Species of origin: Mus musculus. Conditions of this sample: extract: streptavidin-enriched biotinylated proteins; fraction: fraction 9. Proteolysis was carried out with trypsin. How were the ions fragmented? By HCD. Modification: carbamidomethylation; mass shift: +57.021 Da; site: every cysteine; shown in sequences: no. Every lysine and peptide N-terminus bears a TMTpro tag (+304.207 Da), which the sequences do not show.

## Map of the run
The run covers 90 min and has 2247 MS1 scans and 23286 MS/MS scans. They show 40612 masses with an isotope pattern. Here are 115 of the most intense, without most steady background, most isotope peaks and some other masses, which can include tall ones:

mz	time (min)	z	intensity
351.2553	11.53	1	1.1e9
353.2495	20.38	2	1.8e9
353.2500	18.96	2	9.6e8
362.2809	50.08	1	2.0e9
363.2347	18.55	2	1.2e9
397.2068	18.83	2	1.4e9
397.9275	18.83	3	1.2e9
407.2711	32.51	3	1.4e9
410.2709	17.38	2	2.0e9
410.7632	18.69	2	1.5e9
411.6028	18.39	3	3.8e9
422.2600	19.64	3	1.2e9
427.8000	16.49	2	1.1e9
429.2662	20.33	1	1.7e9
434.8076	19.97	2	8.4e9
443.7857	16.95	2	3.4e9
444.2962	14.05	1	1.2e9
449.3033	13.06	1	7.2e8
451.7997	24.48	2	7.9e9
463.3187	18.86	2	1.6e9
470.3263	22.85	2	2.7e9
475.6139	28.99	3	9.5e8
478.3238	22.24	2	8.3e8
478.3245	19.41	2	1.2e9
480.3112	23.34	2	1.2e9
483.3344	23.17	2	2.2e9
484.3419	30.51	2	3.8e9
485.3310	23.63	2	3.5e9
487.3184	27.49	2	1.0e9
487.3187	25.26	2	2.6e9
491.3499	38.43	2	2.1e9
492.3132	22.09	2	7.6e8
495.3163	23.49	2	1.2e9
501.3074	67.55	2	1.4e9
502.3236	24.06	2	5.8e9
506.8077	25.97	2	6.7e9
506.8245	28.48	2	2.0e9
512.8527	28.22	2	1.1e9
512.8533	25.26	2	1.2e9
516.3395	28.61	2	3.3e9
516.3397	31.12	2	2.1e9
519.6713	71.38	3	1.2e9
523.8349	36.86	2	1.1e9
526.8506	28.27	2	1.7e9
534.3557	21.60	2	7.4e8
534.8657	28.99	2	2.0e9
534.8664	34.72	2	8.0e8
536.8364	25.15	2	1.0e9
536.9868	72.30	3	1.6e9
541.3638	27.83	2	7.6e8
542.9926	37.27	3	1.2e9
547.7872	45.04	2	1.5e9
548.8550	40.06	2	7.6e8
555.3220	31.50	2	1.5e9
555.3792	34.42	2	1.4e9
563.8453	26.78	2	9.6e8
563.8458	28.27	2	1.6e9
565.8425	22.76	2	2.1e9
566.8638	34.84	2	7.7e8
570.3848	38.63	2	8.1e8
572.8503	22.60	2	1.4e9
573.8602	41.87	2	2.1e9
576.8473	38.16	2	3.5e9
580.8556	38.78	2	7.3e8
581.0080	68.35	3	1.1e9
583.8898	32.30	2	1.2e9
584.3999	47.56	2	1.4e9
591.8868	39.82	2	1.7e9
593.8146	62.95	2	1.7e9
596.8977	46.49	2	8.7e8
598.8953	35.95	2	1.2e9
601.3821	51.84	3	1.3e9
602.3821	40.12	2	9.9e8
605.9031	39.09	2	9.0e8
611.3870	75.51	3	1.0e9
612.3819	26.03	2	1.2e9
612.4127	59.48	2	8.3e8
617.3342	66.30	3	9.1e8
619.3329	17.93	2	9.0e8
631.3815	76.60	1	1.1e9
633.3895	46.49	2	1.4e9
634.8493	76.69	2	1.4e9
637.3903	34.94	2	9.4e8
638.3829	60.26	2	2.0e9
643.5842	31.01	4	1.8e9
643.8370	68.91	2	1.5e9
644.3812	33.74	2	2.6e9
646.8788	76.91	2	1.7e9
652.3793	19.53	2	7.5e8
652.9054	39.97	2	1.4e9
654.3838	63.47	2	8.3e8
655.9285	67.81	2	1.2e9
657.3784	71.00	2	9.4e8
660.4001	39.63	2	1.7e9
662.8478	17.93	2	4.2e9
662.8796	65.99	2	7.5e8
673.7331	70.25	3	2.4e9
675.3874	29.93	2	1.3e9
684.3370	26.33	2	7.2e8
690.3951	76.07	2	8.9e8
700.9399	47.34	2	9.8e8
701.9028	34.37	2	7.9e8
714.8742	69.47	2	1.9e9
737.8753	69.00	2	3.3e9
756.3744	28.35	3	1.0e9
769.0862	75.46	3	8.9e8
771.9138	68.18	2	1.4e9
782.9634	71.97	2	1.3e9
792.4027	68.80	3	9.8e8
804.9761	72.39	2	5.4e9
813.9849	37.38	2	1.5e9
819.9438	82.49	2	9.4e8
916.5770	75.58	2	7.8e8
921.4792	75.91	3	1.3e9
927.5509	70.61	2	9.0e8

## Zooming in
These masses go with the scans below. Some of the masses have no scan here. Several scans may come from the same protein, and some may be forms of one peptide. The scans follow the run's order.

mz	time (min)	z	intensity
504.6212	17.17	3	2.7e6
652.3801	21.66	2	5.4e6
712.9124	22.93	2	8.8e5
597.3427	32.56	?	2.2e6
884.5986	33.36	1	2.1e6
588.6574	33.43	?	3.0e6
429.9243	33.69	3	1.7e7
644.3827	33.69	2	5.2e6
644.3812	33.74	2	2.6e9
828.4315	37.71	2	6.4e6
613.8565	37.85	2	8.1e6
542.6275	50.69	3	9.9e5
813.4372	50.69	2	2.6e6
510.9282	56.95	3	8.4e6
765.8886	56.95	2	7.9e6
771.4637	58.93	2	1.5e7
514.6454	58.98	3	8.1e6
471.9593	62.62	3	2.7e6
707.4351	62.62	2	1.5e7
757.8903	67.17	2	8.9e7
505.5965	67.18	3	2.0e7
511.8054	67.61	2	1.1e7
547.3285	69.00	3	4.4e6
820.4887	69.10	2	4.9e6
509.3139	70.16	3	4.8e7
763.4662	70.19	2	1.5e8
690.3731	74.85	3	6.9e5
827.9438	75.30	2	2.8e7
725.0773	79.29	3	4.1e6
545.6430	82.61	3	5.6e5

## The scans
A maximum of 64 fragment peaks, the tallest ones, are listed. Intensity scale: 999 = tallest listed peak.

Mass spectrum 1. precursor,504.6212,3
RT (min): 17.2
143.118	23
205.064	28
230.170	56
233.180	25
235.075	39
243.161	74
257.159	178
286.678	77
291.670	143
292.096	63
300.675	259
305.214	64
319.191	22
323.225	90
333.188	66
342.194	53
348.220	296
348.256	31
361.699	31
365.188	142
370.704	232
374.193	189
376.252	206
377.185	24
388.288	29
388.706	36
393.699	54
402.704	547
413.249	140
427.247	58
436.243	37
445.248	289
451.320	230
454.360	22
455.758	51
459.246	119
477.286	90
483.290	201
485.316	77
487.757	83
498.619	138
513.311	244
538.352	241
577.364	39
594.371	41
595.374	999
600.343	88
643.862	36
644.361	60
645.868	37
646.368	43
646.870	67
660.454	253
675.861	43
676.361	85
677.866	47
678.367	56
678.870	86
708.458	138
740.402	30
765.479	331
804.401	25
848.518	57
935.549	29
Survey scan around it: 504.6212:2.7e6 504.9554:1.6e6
Peptide call: AHSM[Oxidation]GLGSK
Confidence: 99%
From: Pyruvate carboxylase, mitochondrial (Pc, Q05920)
Labelled peaks: 205.064 = int. M[Oxidation]G | 235.075 = int. SM[Oxidation] | 257.159 = b2²⁺ | 291.670 = b3-H2O²⁺ | 292.096 = int. SM[Oxidation]G | 300.675 = b3²⁺ | 305.214 = tag ion | 348.256 = a1 | 365.188 = b4-H2O²⁺ | 374.193 = b4²⁺ | 376.252 = b1 | 393.699 = b5-H2O²⁺ | 402.704 = b5²⁺ | 451.320 = y1 | 459.246 = b6²⁺ | 483.290 = precursor-CH4SO³⁺ | 485.316 = a2 | 487.757 = b7²⁺ | 498.619 = precursor-H2O³⁺ | 513.311 = b2 | 538.352 = y2 | 577.364 = y3-H2O | 595.374 = y3 | 600.343 = b3 | 708.458 = y4 | 740.402 = b5-CH4SO | 765.479 = y5 | 804.401 = b5 | 848.518 = y6-CH4SO | 935.549 = y7-CH4SO

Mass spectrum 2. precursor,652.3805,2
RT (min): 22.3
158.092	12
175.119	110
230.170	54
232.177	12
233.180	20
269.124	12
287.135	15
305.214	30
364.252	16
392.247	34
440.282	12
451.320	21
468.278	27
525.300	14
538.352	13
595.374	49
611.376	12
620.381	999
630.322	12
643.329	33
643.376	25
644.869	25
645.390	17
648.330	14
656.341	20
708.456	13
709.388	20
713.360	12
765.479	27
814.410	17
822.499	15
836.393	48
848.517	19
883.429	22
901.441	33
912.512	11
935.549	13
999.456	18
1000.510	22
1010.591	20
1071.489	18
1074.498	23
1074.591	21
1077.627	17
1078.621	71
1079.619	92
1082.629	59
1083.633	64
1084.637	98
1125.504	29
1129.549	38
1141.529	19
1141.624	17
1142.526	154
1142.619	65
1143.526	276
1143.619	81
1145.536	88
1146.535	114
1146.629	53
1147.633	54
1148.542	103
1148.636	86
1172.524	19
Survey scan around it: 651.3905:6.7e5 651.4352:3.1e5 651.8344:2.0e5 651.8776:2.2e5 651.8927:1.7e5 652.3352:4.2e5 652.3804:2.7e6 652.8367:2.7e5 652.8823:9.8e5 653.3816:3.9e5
Relative to scan 1, the neutral mass is about 208.10 Da lighter. Shared peaks include that scan's y1, y2, y3, y4 and y5. Shifted by that mass: that scan's b3 to 392.247 (b1 here).
Peptide call: SM[Oxidation]GLGSK
Confidence: 90%
From: Pyruvate carboxylase, mitochondrial (Pc, Q05920)
Labelled peaks: 305.214 = tag ion | 364.252 = a1 | 392.247 = b1 | 451.320 = y1 | 538.352 = y2 | 595.374 = y3 | 620.381 = precursor-CH4SO²⁺ | 643.376 = precursor-H2O²⁺ | 645.390 = b4-CH4SO | 708.456 = y4 | 709.388 = b4 | 765.479 = y5 | 848.517 = y6-CH4SO | 912.512 = y6

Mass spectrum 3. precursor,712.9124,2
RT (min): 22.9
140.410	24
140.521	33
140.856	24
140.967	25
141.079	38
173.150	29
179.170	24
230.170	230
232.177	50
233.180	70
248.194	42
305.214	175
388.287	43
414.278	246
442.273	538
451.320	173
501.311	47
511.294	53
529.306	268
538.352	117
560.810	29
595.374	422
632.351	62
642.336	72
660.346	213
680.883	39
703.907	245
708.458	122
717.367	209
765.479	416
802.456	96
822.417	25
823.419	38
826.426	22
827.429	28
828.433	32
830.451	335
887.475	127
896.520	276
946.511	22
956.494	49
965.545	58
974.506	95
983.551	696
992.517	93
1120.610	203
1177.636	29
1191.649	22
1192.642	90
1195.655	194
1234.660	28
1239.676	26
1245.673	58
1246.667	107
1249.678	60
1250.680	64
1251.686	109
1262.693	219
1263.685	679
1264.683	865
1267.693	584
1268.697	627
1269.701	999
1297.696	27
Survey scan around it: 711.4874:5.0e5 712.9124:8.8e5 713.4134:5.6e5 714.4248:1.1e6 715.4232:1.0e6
Compared with scan 1, this peptide measures about 87.03 Da lighter. The peaks in common include scan 1's y1, y2, y3, y4 and y5. Shifted by that mass: scan 1's b5 to 717.367 (b4 here).
Peptide call: HSMGLGSK
Confidence: 99%
From: Pyruvate carboxylase, mitochondrial (Pc, Q05920)
Labelled peaks: 305.214 = tag ion | 414.278 = a1 | 442.273 = b1 | 451.320 = y1 | 501.311 = a2 | 511.294 = b2-H2O | 529.306 = b2 | 538.352 = y2 | 595.374 = y3 | 632.351 = a3 | 642.336 = b3-H2O | 660.346 = b3 | 703.907 = precursor-H2O²⁺ | 708.458 = y4 | 717.367 = b4 | 765.479 = y5 | 802.456 = a5 | 830.451 = b5 | 887.475 = b6 | 896.520 = y6 | 946.511 = a7 | 956.494 = b7-H2O | 965.545 = y7-H2O | 974.506 = b7 | 983.551 = y7

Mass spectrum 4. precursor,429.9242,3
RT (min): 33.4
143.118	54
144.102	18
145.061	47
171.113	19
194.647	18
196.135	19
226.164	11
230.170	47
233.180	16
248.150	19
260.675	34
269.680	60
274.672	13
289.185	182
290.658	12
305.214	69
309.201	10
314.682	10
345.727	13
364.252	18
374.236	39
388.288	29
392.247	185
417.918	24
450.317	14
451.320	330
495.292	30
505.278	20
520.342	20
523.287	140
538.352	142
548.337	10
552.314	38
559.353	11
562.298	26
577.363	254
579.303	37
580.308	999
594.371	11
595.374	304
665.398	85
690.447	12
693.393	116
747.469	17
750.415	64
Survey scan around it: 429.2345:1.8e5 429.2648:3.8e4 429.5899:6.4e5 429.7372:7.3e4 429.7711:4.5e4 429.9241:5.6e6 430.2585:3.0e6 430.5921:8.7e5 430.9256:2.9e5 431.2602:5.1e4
Against scan 2, this peptide measures about 16.00 Da lighter. Shared peaks include that scan's b1, y1, y2 and y3. Moved by the same mass: that scan's b4 to 693.393.
Peptide call: SMGLGSK
Confidence: 99%
From: Pyruvate carboxylase, mitochondrial (Pc, Q05920)
Labelled peaks: 143.118 = int. GL-CO | 145.061 = int. GS | 171.113 = int. GL | 226.164 = y1²⁺ | 260.675 = y2-H2O²⁺ | 269.680 = y2²⁺ | 289.185 = y3-H2O²⁺ | 305.214 = tag ion | 345.727 = y4-H2O²⁺ | 364.252 = a1 | 374.236 = y5-H2O²⁺ | 392.247 = b1 | 451.320 = y1 | 495.292 = a2 | 505.278 = b2-H2O | 520.342 = y2-H2O | 523.287 = b2 | 538.352 = y2 | 552.314 = a3 | 562.298 = b3-H2O | 577.363 = y3-H2O | 580.308 = b3 | 595.374 = y3 | 665.398 = a4 | 690.447 = y4-H2O | 693.393 = b4 | 747.469 = y5-H2O | 750.415 = b5

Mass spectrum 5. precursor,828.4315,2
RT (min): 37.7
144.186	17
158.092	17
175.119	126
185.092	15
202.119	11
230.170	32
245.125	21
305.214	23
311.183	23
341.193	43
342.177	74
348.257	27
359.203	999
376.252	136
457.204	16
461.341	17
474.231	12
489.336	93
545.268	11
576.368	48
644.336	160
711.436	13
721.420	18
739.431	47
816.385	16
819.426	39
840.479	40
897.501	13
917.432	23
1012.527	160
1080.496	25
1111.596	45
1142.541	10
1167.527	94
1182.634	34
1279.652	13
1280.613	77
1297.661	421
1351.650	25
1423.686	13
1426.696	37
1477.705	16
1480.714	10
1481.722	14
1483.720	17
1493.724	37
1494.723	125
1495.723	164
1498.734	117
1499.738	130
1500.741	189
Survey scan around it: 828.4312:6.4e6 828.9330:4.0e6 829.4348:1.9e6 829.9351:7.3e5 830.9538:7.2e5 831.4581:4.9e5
Peptide call: AISYTGDVADPSR
Confidence: 99%
From: Pyruvate carboxylase, mitochondrial (Pc, Q05920)
Labelled peaks: 158.092 = y1-NH3 | 175.119 = y1 | 185.092 = int. PS | 245.125 = y2-NH3 | 305.214 = tag ion | 341.193 = y3-H2O | 342.177 = y3-NH3 | 348.257 = a1 | 359.203 = y3 | 376.252 = b1 | 457.204 = y4-NH3 | 461.341 = a2 | 474.231 = y4 | 489.336 = b2 | 545.268 = y5 | 576.368 = b3 | 644.336 = y6 | 711.436 = a4 | 721.420 = b4-H2O | 739.431 = b4 | 816.385 = y8 | 819.426 = precursor-H2O²⁺ | 840.479 = b5 | 897.501 = b6 | 917.432 = y9 | 1012.527 = b7 | 1080.496 = y10 | 1111.596 = b8 | 1167.527 = y11 | 1182.634 = b9 | 1279.652 = b10-H2O | 1280.613 = y12 | 1297.661 = b10

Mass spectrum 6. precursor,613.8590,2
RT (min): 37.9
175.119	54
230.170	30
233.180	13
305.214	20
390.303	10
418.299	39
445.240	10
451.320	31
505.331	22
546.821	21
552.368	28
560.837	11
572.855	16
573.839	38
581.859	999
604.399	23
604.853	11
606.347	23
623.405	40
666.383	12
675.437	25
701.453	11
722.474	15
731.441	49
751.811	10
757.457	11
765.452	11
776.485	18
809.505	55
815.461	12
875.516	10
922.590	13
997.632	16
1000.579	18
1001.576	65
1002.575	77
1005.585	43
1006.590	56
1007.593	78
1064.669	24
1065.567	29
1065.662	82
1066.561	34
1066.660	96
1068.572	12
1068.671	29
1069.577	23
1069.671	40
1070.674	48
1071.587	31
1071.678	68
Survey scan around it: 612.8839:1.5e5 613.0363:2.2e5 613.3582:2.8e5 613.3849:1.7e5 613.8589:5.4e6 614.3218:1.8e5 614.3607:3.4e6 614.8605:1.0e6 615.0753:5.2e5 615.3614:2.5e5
Peptide call: TM[Oxidation]LVSSLR
Confidence: 50%
From: Pyruvate carboxylase, mitochondrial (Pc, Q05920), if the peptide is right
Labelled peaks: 175.119 = y1 | 305.214 = tag ion | 445.240 = y4-NH3 | 581.859 = precursor-CH4SO²⁺ | 604.853 = precursor-H2O²⁺ | 666.383 = b3 | 701.453 = b4-CH4SO | 757.457 = y7-CH4SO | 765.452 = b4 | 875.516 = b6-CH4SO

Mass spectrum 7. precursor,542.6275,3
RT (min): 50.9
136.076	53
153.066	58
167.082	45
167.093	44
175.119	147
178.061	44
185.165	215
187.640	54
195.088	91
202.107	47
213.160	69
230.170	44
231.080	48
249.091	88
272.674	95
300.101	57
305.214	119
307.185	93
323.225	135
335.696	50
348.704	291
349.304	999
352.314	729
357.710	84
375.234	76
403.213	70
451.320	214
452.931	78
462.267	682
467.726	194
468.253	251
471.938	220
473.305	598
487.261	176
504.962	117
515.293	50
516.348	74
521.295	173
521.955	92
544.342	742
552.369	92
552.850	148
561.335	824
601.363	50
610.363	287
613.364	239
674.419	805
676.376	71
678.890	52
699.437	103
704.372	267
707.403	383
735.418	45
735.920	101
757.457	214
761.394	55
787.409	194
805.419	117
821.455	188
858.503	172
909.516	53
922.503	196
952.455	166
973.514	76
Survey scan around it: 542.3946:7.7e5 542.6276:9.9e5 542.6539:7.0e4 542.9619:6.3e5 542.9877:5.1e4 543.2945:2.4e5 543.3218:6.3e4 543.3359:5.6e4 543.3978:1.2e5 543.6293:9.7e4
Peptide call: PAACTM[Oxidation]LVSSLR
Confidence: 99%
From: Pyruvate carboxylase, mitochondrial (Pc, Q05920)
Labelled peaks: 175.119 = y1 | 185.165 = int. LV-CO | 213.160 = int. LV | 231.080 = int. TM[Oxidation]-H2O | 249.091 = int. TM[Oxidation] | 305.214 = tag ion | 375.234 = y3 | 462.267 = y4 | 473.305 = b2 | 516.348 = a3 | 521.295 = precursor-CH4SO³⁺ | 544.342 = b3 | 561.335 = y5 | 674.419 = y6 | 676.376 = a4 | 704.372 = b4 | 757.457 = y7-CH4SO | 787.409 = b5-H2O | 805.419 = b5 | 821.455 = y7 | 858.503 = y8-CH4SO | 922.503 = y8 | 952.455 = b6

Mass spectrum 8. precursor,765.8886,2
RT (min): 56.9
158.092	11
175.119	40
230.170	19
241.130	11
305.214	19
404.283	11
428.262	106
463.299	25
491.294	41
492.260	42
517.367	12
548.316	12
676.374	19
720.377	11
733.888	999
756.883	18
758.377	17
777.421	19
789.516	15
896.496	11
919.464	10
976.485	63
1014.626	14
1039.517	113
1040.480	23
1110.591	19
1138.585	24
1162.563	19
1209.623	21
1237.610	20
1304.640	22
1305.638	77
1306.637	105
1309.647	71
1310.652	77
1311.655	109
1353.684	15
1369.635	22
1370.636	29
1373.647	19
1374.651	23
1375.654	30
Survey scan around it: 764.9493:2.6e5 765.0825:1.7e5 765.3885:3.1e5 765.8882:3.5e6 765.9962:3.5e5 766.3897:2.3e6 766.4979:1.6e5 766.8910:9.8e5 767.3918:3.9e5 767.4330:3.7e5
Peptide call: WGGATFDVAM[Oxidation]R
Confidence: 99%
From: Pyruvate carboxylase, mitochondrial (Pc, Q05920)
Labelled peaks: 158.092 = y1-NH3 | 175.119 = y1 | 305.214 = tag ion | 428.262 = y4-CH4SO | 463.299 = a1 | 491.294 = b1 | 492.260 = y4 | 548.316 = b2 | 676.374 = b4 | 733.888 = precursor-CH4SO²⁺ | 756.883 = precursor-H2O²⁺ | 777.421 = b5 | 919.464 = y9-CH4SO | 976.485 = y10-CH4SO | 1039.517 = b7 | 1040.480 = y10 | 1110.591 = a8 | 1138.585 = b8 | 1209.623 = b9

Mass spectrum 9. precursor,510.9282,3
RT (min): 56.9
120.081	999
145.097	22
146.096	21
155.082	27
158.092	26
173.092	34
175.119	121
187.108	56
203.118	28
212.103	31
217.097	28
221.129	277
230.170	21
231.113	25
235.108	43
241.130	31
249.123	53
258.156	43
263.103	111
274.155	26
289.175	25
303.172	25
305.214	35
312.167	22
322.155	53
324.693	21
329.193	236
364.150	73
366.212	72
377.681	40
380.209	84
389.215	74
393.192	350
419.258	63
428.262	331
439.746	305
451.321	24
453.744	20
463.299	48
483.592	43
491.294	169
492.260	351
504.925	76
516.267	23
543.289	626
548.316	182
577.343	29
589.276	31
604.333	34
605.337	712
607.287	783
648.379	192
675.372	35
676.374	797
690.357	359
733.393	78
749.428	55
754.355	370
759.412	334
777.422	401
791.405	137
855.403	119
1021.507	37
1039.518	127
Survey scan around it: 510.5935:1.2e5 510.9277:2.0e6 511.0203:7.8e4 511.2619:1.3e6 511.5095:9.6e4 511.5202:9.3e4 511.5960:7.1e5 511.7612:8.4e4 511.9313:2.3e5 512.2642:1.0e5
Same neutral mass as scan 8, at another charge and at about the same time. The peaks in common include that scan's b1, b2, b4, b5, b7, y1 and y4.
Peptide call: WGGATFDVAM[Oxidation]R
Confidence: 99%
From: Pyruvate carboxylase, mitochondrial (Pc, Q05920)
Labelled peaks: 120.081 = immonium F | 145.097 = int. AT-CO | 155.082 = int. AT-H2O | 158.092 = y1-NH3 | 173.092 = int. AT | 175.119 = y1 | 221.129 = int. TF-CO | 231.113 = int. TF-H2O | 235.108 = int. FD-CO | 249.123 = int. TF | 258.156 = y2-CH4SO | 263.103 = int. FD | 305.214 = tag ion | 322.155 = y2 | 329.193 = y3-CH4SO | 364.150 = int. TFD | 377.681 = y6²⁺ | 393.192 = y3 | 428.262 = y4-CH4SO | 463.299 = a1 | 491.294 = b1 | 492.260 = y4 | 504.925 = precursor-H2O³⁺ | 543.289 = y5-CH4SO | 548.316 = b2 | 577.343 = a3 | 589.276 = y5-H2O | 605.337 = b3 | 607.287 = y5 | 648.379 = a4 | 676.374 = b4 | 690.357 = y6-CH4SO | 749.428 = a5 | 754.355 = y6 | 759.412 = b5-H2O | 777.422 = b5 | 791.405 = y7-CH4SO | 855.403 = y7 | 1021.507 = b7-H2O | 1039.518 = b7

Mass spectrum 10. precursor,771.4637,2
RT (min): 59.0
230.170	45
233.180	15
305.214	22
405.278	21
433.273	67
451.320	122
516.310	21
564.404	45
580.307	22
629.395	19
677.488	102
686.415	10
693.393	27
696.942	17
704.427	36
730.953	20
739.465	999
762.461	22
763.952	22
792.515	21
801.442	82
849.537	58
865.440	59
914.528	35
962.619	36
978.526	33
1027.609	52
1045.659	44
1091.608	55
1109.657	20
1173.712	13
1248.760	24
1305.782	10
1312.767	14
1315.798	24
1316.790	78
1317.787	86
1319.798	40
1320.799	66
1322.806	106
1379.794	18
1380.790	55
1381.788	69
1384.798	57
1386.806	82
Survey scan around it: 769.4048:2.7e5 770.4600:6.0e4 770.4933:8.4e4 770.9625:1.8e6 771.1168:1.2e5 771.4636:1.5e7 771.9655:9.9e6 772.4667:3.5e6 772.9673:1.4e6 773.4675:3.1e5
Peptide call: QM[Oxidation]LGDLIK
Confidence: 99%
From: Pyruvate carboxylase, mitochondrial (Pc, Q05920)
Labelled peaks: 305.214 = tag ion | 405.278 = a1 | 433.273 = b1 | 451.320 = y1 | 516.310 = b2-CH4SO | 564.404 = y2 | 580.307 = b2 | 629.395 = b3-CH4SO | 677.488 = y3 | 686.415 = b4-CH4SO | 693.393 = b3 | 739.465 = precursor-CH4SO²⁺ | 762.461 = precursor-H2O²⁺ | 792.515 = y4 | 801.442 = b5-CH4SO | 849.537 = y5 | 865.440 = b5 | 914.528 = b6-CH4SO | 962.619 = y6 | 978.526 = b6 | 1027.609 = b7-CH4SO | 1045.659 = y7-CH4SO | 1091.608 = b7 | 1109.657 = y7

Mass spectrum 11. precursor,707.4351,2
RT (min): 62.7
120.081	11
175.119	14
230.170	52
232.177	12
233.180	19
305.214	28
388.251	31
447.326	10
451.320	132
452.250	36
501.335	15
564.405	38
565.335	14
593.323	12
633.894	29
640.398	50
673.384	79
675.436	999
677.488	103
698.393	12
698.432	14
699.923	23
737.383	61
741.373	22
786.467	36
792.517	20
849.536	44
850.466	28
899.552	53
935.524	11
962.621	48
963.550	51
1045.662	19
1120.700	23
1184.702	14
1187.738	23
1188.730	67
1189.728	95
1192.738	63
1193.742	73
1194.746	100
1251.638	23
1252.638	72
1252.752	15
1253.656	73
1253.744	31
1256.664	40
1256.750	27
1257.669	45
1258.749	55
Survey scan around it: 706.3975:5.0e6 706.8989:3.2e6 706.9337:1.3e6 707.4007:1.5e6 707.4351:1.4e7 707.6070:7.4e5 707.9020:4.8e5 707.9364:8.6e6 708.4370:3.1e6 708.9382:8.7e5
Compared with scan 10, the neutral mass is about 128.06 Da lighter. The peaks in common include scan 10's y1, y2, y3, y4, y5 and y6. Shifted by that mass: scan 10's b2 to 452.250 (b1 here), b3 to 565.335 (b2 here), b5 to 737.383 (b4 here), b6 to 850.466 (b5 here), b7 to 963.550 (b6 here).
Peptide call: M[Oxidation]LGDLIK
Confidence: 99%
From: Pyruvate carboxylase, mitochondrial (Pc, Q05920)
Labelled peaks: 305.214 = tag ion | 388.251 = y4-NH3²⁺ | 451.320 = y1 | 452.250 = b1 | 501.335 = b2-CH4SO | 564.405 = y2 | 565.335 = b2 | 673.384 = b4-CH4SO | 675.436 = precursor-CH4SO²⁺ | 677.488 = y3 | 698.432 = precursor-H2O²⁺ | 737.383 = b4 | 786.467 = b5-CH4SO | 792.517 = y4 | 849.536 = y5 | 850.466 = b5 | 899.552 = b6-CH4SO | 962.621 = y6 | 963.550 = b6

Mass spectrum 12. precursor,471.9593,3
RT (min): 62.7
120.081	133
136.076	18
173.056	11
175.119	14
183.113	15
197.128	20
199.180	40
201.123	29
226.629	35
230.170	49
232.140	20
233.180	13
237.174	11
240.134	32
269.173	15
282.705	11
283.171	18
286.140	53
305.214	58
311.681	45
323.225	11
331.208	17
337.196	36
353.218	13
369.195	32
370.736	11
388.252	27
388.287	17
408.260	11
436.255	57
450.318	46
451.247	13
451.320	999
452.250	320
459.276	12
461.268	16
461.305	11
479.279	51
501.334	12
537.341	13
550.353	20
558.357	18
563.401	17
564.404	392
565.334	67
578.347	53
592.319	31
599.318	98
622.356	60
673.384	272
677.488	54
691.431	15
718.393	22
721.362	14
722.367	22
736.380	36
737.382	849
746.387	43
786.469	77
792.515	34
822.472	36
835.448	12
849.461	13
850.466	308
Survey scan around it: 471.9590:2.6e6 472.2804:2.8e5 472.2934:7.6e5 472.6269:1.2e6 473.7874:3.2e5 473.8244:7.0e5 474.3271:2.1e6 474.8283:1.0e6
The same neutral mass as scan 11, at another charge and at about the same time. Recurring here: that scan's b1, b2, b4, b5, y1, y2, y3 and y4.
Peptide call: M[Oxidation]LGDLIK
Confidence: 99%
From: Pyruvate carboxylase, mitochondrial (Pc, Q05920)
Labelled peaks: 173.056 = int. GD | 282.705 = y2²⁺ | 286.140 = int. LGD | 305.214 = tag ion | 388.252 = y4-NH3²⁺ | 451.320 = y1 | 452.250 = b1 | 501.334 = b2-CH4SO | 537.341 = a2 | 558.357 = b3-CH4SO | 564.404 = y2 | 565.334 = b2 | 622.356 = b3 | 673.384 = b4-CH4SO | 677.488 = y3 | 737.382 = b4 | 786.469 = b5-CH4SO | 792.515 = y4 | 822.472 = a5 | 850.466 = b5

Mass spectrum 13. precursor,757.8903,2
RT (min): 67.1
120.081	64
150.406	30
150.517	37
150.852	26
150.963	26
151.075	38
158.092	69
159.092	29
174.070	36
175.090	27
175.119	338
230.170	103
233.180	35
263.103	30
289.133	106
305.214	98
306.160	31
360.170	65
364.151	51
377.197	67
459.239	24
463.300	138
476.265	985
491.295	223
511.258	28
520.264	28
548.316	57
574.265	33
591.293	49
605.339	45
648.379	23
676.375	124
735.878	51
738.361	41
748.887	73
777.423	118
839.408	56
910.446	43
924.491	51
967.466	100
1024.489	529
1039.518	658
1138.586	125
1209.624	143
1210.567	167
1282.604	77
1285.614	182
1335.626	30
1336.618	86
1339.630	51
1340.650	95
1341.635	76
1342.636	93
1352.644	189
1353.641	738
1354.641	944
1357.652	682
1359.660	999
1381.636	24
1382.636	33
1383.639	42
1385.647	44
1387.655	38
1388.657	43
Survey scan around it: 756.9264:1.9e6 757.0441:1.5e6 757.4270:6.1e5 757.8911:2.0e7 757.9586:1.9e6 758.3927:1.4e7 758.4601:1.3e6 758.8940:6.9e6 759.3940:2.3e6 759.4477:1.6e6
Against scan 8, the neutral mass is about 16.00 Da lighter. The peaks in common include that scan's b1, b2, b4, b5, b7, b8, b9 and y1. Shifted by that mass: scan 8's y4 to 476.265, y10 to 1024.489.
Peptide call: WGGATFDVAMR
Confidence: 99%
From: Pyruvate carboxylase, mitochondrial (Pc, Q05920)
Labelled peaks: 120.081 = immonium F | 158.092 = y1-NH3 | 159.092 = immonium W | 175.119 = y1 | 263.103 = int. FD | 289.133 = y2-NH3 | 305.214 = tag ion | 306.160 = y2 | 360.170 = y3-NH3 | 364.151 = int. TFD | 377.197 = y3 | 459.239 = y4-NH3 | 463.300 = a1 | 476.265 = y4 | 491.295 = b1 | 548.316 = b2 | 574.265 = y5-NH3 | 591.293 = y5 | 605.339 = b3 | 648.379 = a4 | 676.375 = b4 | 738.361 = y6 | 748.887 = precursor-H2O²⁺ | 777.423 = b5 | 839.408 = y7 | 910.446 = y8 | 924.491 = b6 | 967.466 = y9 | 1024.489 = y10 | 1039.518 = b7 | 1138.586 = b8 | 1209.624 = b9

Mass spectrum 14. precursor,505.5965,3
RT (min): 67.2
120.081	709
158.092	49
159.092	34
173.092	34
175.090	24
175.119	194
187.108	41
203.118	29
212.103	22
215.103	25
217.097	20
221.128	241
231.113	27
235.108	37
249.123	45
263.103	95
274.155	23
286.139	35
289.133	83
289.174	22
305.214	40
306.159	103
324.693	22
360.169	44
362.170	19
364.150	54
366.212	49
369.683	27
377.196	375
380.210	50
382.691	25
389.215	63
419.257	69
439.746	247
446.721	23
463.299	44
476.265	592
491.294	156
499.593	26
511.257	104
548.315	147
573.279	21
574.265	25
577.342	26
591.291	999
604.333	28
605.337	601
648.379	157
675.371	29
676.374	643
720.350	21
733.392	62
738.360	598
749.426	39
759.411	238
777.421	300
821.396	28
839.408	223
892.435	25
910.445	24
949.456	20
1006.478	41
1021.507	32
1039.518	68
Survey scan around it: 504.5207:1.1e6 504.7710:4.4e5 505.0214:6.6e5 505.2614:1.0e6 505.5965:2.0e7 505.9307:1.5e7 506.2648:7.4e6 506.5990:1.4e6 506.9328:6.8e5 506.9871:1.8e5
Same neutral mass as scan 13, in a different charge state and at about the same time. Shared peaks include scan 13's y1, y2, y3, y4, y5, y6, y7 and y8.
Peptide call: WGGATFDVAMR
Confidence: 99%
From: Pyruvate carboxylase, mitochondrial (Pc, Q05920)
Labelled peaks: 120.081 = immonium F | 158.092 = y1-NH3 | 159.092 = immonium W | 173.092 = int. AT | 175.119 = y1 | 187.108 = int. DV-CO | 215.103 = int. DV | 221.128 = int. TF-CO | 231.113 = int. TF-H2O | 235.108 = int. FD-CO | 249.123 = int. TF | 263.103 = int. FD | 286.139 = int. DVA | 289.133 = y2-NH3 | 305.214 = tag ion | 306.159 = y2 | 360.169 = y3-NH3 | 362.170 = int. FDV | 364.150 = int. TFD | 369.683 = y6²⁺ | 377.196 = y3 | 446.721 = y8-H2O²⁺ | 463.299 = a1 | 476.265 = y4 | 491.294 = b1 | 499.593 = precursor-H2O³⁺ | 548.315 = b2 | 573.279 = y5-H2O | 574.265 = y5-NH3 | 577.342 = a3 | 591.291 = y5 | 605.337 = b3 | 648.379 = a4 | 676.374 = b4 | 720.350 = y6-H2O | 738.360 = y6 | 749.426 = a5 | 759.411 = b5-H2O | 777.421 = b5 | 821.396 = y7-H2O | 839.408 = y7 | 892.435 = y8-H2O | 910.445 = y8 | 949.456 = y9-H2O | 1006.478 = y10-H2O | 1021.507 = b7-H2O | 1039.518 = b7

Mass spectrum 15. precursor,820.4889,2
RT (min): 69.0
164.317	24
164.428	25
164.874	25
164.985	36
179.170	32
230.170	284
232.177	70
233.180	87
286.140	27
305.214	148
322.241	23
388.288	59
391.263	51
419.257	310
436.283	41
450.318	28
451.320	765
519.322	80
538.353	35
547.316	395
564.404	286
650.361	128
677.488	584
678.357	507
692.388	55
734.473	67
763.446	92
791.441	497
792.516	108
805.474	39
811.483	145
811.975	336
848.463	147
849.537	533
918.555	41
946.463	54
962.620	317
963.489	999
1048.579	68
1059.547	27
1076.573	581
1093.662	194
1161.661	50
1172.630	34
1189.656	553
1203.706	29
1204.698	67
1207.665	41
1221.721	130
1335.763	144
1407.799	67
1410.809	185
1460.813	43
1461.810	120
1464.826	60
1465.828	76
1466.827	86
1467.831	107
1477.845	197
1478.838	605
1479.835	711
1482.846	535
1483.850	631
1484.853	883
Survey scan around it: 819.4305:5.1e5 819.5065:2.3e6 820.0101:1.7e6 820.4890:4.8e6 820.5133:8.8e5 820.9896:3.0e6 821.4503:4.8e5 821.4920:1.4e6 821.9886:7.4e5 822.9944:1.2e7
Against scan 10, the neutral mass is about 98.05 Da heavier. Recurring here: that scan's y1, y2, y3, y4, y5 and y6. Shifted by that mass: that scan's b2 to 678.357 (b3 here), b3 to 791.441 (b4 here), b5 to 963.489 (b6 here), b6 to 1076.573 (b7 here), b7 to 1189.656 (b8 here).
Peptide call: NQMLGDLIK
Confidence: 99%
From: Pyruvate carboxylase, mitochondrial (Pc, Q05920)
Labelled peaks: 286.140 = int. LGD | 305.214 = tag ion | 391.263 = a1 | 419.257 = b1 | 451.320 = y1 | 519.322 = a2 | 547.316 = b2 | 564.404 = y2 | 650.361 = a3 | 677.488 = y3 | 678.357 = b3 | 763.446 = a4 | 791.441 = b4 | 792.516 = y4 | 811.483 = precursor-H2O²⁺ | 811.975 = precursor-NH3²⁺ | 848.463 = b5 | 849.537 = y5 | 946.463 = b6-NH3 | 962.620 = y6 | 963.489 = b6 | 1048.579 = a7 | 1059.547 = b7-NH3 | 1076.573 = b7 | 1093.662 = y7 | 1161.661 = a8 | 1172.630 = b8-NH3 | 1189.656 = b8 | 1203.706 = y8-H2O | 1204.698 = y8-NH3 | 1221.721 = y8

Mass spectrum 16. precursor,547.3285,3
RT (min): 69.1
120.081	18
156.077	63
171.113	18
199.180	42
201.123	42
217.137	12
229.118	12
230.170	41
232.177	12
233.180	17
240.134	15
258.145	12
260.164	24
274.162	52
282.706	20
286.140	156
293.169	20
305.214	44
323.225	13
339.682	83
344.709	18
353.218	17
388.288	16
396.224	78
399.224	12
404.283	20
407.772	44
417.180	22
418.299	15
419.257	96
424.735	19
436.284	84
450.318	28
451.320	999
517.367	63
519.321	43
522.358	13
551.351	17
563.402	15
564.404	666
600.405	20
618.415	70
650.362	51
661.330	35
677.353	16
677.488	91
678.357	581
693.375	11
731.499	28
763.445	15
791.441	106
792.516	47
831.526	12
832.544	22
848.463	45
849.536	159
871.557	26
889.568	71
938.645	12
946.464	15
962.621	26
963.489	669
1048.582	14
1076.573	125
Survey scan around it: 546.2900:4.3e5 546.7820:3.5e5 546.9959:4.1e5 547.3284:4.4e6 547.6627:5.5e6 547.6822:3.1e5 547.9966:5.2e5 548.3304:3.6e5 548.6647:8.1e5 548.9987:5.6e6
Same neutral mass as scan 15, in a different charge state and at about the same time. The peaks in common include that scan's b6, b7, y1, y2, y3, y4, y5 and y6.
Peptide call: NQMLGDLIK
Confidence: 99%
From: Pyruvate carboxylase, mitochondrial (Pc, Q05920)
Labelled peaks: 171.113 = int. LG | 201.123 = int. DL-CO | 229.118 = int. DL | 282.706 = y2²⁺ | 286.140 = int. LGD | 305.214 = tag ion | 399.224 = int. LGDL | 417.180 = int. MLGD | 419.257 = b1 | 451.320 = y1 | 519.321 = a2 | 564.404 = y2 | 650.362 = a3 | 661.330 = b3-NH3 | 677.488 = y3 | 678.357 = b3 | 763.445 = a4 | 791.441 = b4 | 792.516 = y4 | 831.526 = y5-H2O | 848.463 = b5 | 849.536 = y5 | 946.464 = b6-NH3 | 962.621 = y6 | 963.489 = b6 | 1048.582 = a7 | 1076.573 = b7

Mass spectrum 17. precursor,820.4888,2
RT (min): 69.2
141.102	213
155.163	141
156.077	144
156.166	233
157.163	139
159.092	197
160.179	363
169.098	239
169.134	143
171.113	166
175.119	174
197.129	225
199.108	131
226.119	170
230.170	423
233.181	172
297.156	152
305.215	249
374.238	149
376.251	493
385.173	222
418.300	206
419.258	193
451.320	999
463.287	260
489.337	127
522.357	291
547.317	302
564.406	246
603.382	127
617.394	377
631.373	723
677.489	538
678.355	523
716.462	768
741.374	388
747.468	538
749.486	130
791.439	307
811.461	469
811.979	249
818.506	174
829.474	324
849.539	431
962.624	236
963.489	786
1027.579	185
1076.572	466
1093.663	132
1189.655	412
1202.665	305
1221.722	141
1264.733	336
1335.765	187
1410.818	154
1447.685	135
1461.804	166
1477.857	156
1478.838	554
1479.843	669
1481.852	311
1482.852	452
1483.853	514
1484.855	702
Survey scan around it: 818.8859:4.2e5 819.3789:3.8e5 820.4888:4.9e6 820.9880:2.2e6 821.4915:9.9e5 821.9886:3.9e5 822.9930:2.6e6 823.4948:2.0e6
Same precursor as scan 15 and at about the same time. The peaks in common include that scan's b8, y1, y2, y3, y5, y6, y7 and y8.
Peptide call: NQMLGDLIK
Confidence: 99%
From: Pyruvate carboxylase, mitochondrial (Pc, Q05920)
Labelled peaks: 305.215 = tag ion | 419.258 = b1 | 451.320 = y1 | 547.317 = b2 | 564.406 = y2 | 677.489 = y3 | 678.355 = b3 | 791.439 = b4 | 811.979 = precursor-NH3²⁺ | 849.539 = y5 | 962.624 = y6 | 963.489 = b6 | 1076.572 = b7 | 1093.663 = y7 | 1189.655 = b8 | 1221.722 = y8

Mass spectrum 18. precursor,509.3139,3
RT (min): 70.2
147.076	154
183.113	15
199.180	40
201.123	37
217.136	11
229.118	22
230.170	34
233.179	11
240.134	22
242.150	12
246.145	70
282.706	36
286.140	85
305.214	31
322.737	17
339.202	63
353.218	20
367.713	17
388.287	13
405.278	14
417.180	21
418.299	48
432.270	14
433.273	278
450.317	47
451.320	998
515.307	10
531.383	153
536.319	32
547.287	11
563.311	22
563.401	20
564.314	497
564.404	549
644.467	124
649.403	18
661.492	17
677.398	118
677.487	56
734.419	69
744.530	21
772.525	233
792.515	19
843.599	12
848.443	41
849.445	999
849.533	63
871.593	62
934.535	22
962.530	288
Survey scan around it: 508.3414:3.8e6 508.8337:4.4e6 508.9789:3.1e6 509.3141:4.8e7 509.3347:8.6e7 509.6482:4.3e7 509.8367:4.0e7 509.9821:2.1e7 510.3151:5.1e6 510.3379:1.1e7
Against scan 10, this peptide measures about 15.99 Da lighter. The peaks in common include scan 10's b1, y1, y2, y3, y4 and y5. Shifted by that mass: that scan's b2 to 564.314, b3 to 677.398, b5 to 849.445, b6 to 962.530.
Peptide call: QMLGDLIK
Confidence: 99%
From: Pyruvate carboxylase, mitochondrial (Pc, Q05920)
Labelled peaks: 201.123 = int. DL-CO | 229.118 = int. DL | 282.706 = y2²⁺ | 286.140 = int. LGD | 305.214 = tag ion | 405.278 = a1 | 417.180 = int. MLGD | 433.273 = b1 | 451.320 = y1 | 536.319 = a2 | 547.287 = b2-NH3 | 564.314 = b2 | 564.404 = y2 | 649.403 = a3 | 677.398 = b3 | 677.487 = y3 | 734.419 = b4 | 792.515 = y4 | 849.445 = b5 | 849.533 = y5 | 934.535 = a6 | 962.530 = b6

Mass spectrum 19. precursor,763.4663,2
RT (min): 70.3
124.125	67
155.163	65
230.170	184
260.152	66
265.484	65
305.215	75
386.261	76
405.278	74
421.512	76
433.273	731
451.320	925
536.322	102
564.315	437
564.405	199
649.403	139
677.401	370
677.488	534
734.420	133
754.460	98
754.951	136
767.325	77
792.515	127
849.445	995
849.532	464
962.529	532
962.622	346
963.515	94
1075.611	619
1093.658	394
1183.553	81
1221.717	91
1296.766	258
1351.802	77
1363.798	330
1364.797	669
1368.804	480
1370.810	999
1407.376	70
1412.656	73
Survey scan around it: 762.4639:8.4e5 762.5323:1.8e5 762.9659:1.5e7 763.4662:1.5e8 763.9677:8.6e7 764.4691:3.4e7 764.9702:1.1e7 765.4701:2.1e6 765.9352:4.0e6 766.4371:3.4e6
The same neutral mass as scan 18, in a different charge state and at about the same time. Shared peaks include scan 18's b4, b5, b6, y1, y2, y3, y4 and y5.
Peptide call: QMLGDLIK
Confidence: 99%
From: Pyruvate carboxylase, mitochondrial (Pc, Q05920)
Labelled peaks: 305.215 = tag ion | 405.278 = a1 | 433.273 = b1 | 451.320 = y1 | 536.322 = a2 | 564.315 = b2 | 564.405 = y2 | 649.403 = a3 | 677.401 = b3 | 677.488 = y3 | 734.420 = b4 | 754.460 = precursor-H2O²⁺ | 754.951 = precursor-NH3²⁺ | 792.515 = y4 | 849.445 = b5 | 849.532 = y5 | 962.529 = b6 | 962.622 = y6 | 1075.611 = b7 | 1093.658 = y7

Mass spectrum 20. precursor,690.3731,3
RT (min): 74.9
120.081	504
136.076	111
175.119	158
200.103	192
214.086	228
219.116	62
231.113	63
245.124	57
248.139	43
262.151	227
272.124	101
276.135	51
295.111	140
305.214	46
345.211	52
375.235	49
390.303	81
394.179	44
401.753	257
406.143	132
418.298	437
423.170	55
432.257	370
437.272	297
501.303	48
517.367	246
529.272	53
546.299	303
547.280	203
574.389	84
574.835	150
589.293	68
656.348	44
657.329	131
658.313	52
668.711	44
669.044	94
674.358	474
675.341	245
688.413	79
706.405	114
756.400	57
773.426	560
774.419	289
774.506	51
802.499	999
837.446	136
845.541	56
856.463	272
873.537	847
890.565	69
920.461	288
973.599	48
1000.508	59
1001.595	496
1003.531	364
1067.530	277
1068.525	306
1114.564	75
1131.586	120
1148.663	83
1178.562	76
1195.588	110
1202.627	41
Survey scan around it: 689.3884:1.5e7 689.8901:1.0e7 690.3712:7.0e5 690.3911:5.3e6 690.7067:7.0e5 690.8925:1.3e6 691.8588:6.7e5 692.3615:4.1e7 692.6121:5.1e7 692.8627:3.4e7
Peptide call: IVGDLAQFM[Oxidation]VQNGLSR via the M+1 peak
Confidence: 90%
From: Pyruvate carboxylase, mitochondrial (Pc, Q05920)
Labelled peaks: 120.081 = immonium F | 175.119 = y1 | 200.103 = int. AQ | 245.124 = y2-NH3 | 248.139 = int. QF-CO | 262.151 = y2 | 272.124 = int. VGD | 276.135 = int. QF | 295.111 = int. FM[Oxidation] | 305.214 = tag ion | 375.235 = y3 | 390.303 = a1 | 394.179 = int. FM[Oxidation]V | 418.298 = b1 | 423.170 = int. QFM[Oxidation] | 432.257 = y4 | 517.367 = b2 | 529.272 = y5-NH3 | 546.299 = y5 | 574.389 = b3 | 589.293 = y10-H2O²⁺ | 656.348 = y6-H2O | 657.329 = y6-NH3 | 668.711 = precursor-CH4SO³⁺ | 669.044 = precursor-CH4SO³⁺ 13C | 674.358 = y6 | 756.400 = y7-NH3 | 773.426 = y7 | 774.506 = a5 | 802.499 = b5 | 845.541 = a6 | 856.463 = y8-CH4SO | 873.537 = b6 | 920.461 = y8 | 973.599 = a7 | 1001.595 = b7 | 1003.531 = y9-CH4SO | 1067.530 = y9 | 1068.525 = y9 13C | 1131.586 = y10-CH4SO | 1148.663 = b8 | 1178.562 = y10-NH3 | 1195.588 = y10 | 1202.627 = y11-CH4SO

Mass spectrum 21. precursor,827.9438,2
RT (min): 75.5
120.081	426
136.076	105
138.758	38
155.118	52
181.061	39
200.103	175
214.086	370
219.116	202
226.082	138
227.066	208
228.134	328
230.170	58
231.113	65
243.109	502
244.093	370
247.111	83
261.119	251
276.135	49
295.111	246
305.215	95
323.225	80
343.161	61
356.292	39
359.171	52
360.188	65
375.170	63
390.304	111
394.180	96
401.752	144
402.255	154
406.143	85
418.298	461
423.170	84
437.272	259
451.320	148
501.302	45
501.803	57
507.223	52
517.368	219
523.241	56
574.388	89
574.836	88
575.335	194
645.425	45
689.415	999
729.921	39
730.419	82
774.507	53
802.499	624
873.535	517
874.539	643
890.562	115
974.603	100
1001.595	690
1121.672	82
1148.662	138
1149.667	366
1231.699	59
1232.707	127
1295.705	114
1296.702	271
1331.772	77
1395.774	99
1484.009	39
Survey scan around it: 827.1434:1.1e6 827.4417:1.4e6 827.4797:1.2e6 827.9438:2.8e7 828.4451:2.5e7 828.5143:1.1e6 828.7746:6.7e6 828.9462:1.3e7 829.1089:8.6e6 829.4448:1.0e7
Peptide call: IVGDLAQFM[Oxidation]VQN
Confidence: 99%
From: Pyruvate carboxylase, mitochondrial (Pc, Q05920)
Labelled peaks: 120.081 = immonium F | 200.103 = int. AQ | 219.116 = int. M[Oxidation]V-CO | 228.134 = int. VQ | 243.109 = y2-H2O | 244.093 = y2-NH3 | 247.111 = int. M[Oxidation]V | 261.119 = y2 | 276.135 = int. QF | 295.111 = int. FM[Oxidation] | 305.215 = tag ion | 343.161 = y3-NH3 | 360.188 = y3 | 375.170 = int. M[Oxidation]VQ | 390.304 = a1 | 394.180 = int. FM[Oxidation]V | 418.298 = b1 | 423.170 = int. QFM[Oxidation] | 507.223 = y4 | 517.368 = b2 | 574.388 = b3 | 689.415 = b4 | 774.507 = a5 | 802.499 = b5 | 873.535 = b6 | 1001.595 = b7 | 1148.662 = b8 | 1231.699 = b9-CH4SO | 1295.705 = b9

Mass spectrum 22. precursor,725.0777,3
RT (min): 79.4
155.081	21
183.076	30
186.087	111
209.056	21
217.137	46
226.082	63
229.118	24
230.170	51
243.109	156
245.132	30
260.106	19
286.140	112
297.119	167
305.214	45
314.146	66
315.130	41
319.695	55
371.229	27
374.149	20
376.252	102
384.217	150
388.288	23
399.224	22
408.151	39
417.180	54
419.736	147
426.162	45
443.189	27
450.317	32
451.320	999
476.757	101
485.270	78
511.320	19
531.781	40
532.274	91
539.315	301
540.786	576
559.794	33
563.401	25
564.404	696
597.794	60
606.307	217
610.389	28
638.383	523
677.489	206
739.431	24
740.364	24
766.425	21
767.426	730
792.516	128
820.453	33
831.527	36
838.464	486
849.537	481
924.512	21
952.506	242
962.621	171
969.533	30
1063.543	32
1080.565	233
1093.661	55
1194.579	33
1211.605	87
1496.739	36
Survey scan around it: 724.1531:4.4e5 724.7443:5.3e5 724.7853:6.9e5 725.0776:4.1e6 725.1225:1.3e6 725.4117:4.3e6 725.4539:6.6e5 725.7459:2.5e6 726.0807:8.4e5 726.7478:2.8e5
Relative to scan 16, this peptide measures about 533.25 Da heavier. Shared peaks include that scan's y1, y2, y3, y4, y5 and y6. Moved by the same mass: that scan's b1 to 952.506 (b6 here), b3 to 1211.605 (b8 here), b6 to 1496.739 (b11 here).
Peptide call: AYVEANQMLGDLIK
Confidence: 99%
From: Pyruvate carboxylase, mitochondrial (Pc, Q05920)
Labelled peaks: 186.087 = int. AN | 217.137 = int. ML-CO | 229.118 = int. VE | 243.109 = int. NQ | 245.132 = int. ML | 260.106 = int. QM | 286.140 = int. LGD | 297.119 = int. EAN-H2O | 305.214 = tag ion | 314.146 = int. ANQ | 315.130 = int. EAN | 374.149 = int. NQM | 376.252 = b1 | 399.224 = int. LGDL | 417.180 = int. MLGD | 443.189 = int. EANQ | 451.320 = y1 | 511.320 = a2 | 539.315 = b2 | 564.404 = y2 | 610.389 = a3 | 638.383 = b3 | 677.489 = y3 | 739.431 = a4 | 767.426 = b4 | 792.516 = y4 | 820.453 = b5-H2O | 831.527 = y5-H2O | 838.464 = b5 | 849.537 = y5 | 924.512 = a6 | 952.506 = b6 | 962.621 = y6 | 1063.543 = b7-NH3 | 1080.565 = b7 | 1093.661 = y7 | 1194.579 = b8-NH3 | 1211.605 = b8 | 1496.739 = b11

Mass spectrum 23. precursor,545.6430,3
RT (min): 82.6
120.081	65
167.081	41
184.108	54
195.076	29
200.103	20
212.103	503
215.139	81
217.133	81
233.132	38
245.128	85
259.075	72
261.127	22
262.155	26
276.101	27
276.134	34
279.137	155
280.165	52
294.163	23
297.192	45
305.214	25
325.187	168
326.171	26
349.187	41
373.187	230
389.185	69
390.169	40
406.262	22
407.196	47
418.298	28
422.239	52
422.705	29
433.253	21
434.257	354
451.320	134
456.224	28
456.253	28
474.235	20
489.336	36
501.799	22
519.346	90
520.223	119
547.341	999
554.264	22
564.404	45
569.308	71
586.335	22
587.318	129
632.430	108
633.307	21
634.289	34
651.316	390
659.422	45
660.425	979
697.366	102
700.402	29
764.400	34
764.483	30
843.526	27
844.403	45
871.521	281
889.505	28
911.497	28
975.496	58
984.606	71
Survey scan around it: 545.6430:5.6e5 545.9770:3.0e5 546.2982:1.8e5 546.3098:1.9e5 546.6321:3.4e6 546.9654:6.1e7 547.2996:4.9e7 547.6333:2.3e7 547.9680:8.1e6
Peptide call: ELIPNIPFQM[Oxidation]L
Confidence: 99%
From: Pyruvate carboxylase, mitochondrial (Pc, Q05920)
Labelled peaks: 120.081 = immonium F | 184.108 = int. PN-CO | 212.103 = int. PN | 215.139 = y2-CH4SO | 217.133 = int. PF-CO | 245.128 = int. PF | 261.127 = y2-H2O | 276.101 = int. QM[Oxidation] | 276.134 = int. FQ | 279.137 = y2 | 305.214 = tag ion | 325.187 = int. IPN | 373.187 = int. PFQ | 389.185 = y3-H2O | 390.169 = y3-NH3 | 406.262 = a1 | 407.196 = y3 | 422.239 = int. PNIP | 434.257 = b1 | 519.346 = a2 | 520.223 = int. PFQM[Oxidation] | 547.341 = b2 | 554.264 = y4 | 569.308 = int. PNIPF | 587.318 = y5-CH4SO | 632.430 = a3 | 634.289 = y5-NH3 | 651.316 = y5 | 660.425 = b3 | 697.366 = int. PNIPFQ | 700.402 = y6-CH4SO | 764.400 = y6 | 843.526 = a5 | 871.521 = b5 | 911.497 = y8-CH4SO | 975.496 = y8 | 984.606 = b6

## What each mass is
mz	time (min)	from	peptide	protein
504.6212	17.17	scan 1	AHSM[Oxidation]GLGSK	Pc
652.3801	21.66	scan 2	SM[Oxidation]GLGSK	Pc
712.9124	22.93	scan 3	HSMGLGSK	Pc
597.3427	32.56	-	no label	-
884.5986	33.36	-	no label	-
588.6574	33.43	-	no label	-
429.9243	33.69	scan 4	SMGLGSK	Pc
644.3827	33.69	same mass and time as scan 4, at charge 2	SMGLGSK	Pc
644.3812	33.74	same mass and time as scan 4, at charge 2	SMGLGSK	Pc
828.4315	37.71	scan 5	AISYTGDVADPSR	Pc
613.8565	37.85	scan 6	TM[Oxidation]LVSSLR (uncertain)	Pc, if the peptide is right
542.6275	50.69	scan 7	PAACTM[Oxidation]LVSSLR	Pc
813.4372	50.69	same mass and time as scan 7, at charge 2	PAACTM[Oxidation]LVSSLR	Pc
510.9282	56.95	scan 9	WGGATFDVAM[Oxidation]R	Pc
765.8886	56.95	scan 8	WGGATFDVAM[Oxidation]R	Pc
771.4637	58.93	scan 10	QM[Oxidation]LGDLIK	Pc
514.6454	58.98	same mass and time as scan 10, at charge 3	QM[Oxidation]LGDLIK	Pc
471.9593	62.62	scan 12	M[Oxidation]LGDLIK	Pc
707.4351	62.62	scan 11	M[Oxidation]LGDLIK	Pc
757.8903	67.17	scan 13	WGGATFDVAMR	Pc
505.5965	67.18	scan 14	WGGATFDVAMR	Pc
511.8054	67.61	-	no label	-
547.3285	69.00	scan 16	NQMLGDLIK	Pc
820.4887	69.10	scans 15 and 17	NQMLGDLIK	Pc
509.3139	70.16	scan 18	QMLGDLIK	Pc
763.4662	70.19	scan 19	QMLGDLIK	Pc
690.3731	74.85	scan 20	IVGDLAQFM[Oxidation]VQNGLSR via the M+1 peak	Pc
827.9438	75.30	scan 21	IVGDLAQFM[Oxidation]VQN	Pc
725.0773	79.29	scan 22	AYVEANQMLGDLIK	Pc
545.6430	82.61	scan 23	ELIPNIPFQM[Oxidation]L	Pc

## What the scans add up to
- Scans 1, 2, 3, 4, 5, 7, 8, 9, 10, 11, 12, 13, 14, 15, 16, 17, 18, 19, 20, 21, 22 and 23: 13 peptides of Pyruvate carboxylase, mitochondrial (Pc, Q05920). These scans cover residues 607-617, 632-642, 703-715, 749-760, 878-886, 893-906 and 913-928 of its 1178 residues. Scan 6 may belong here too.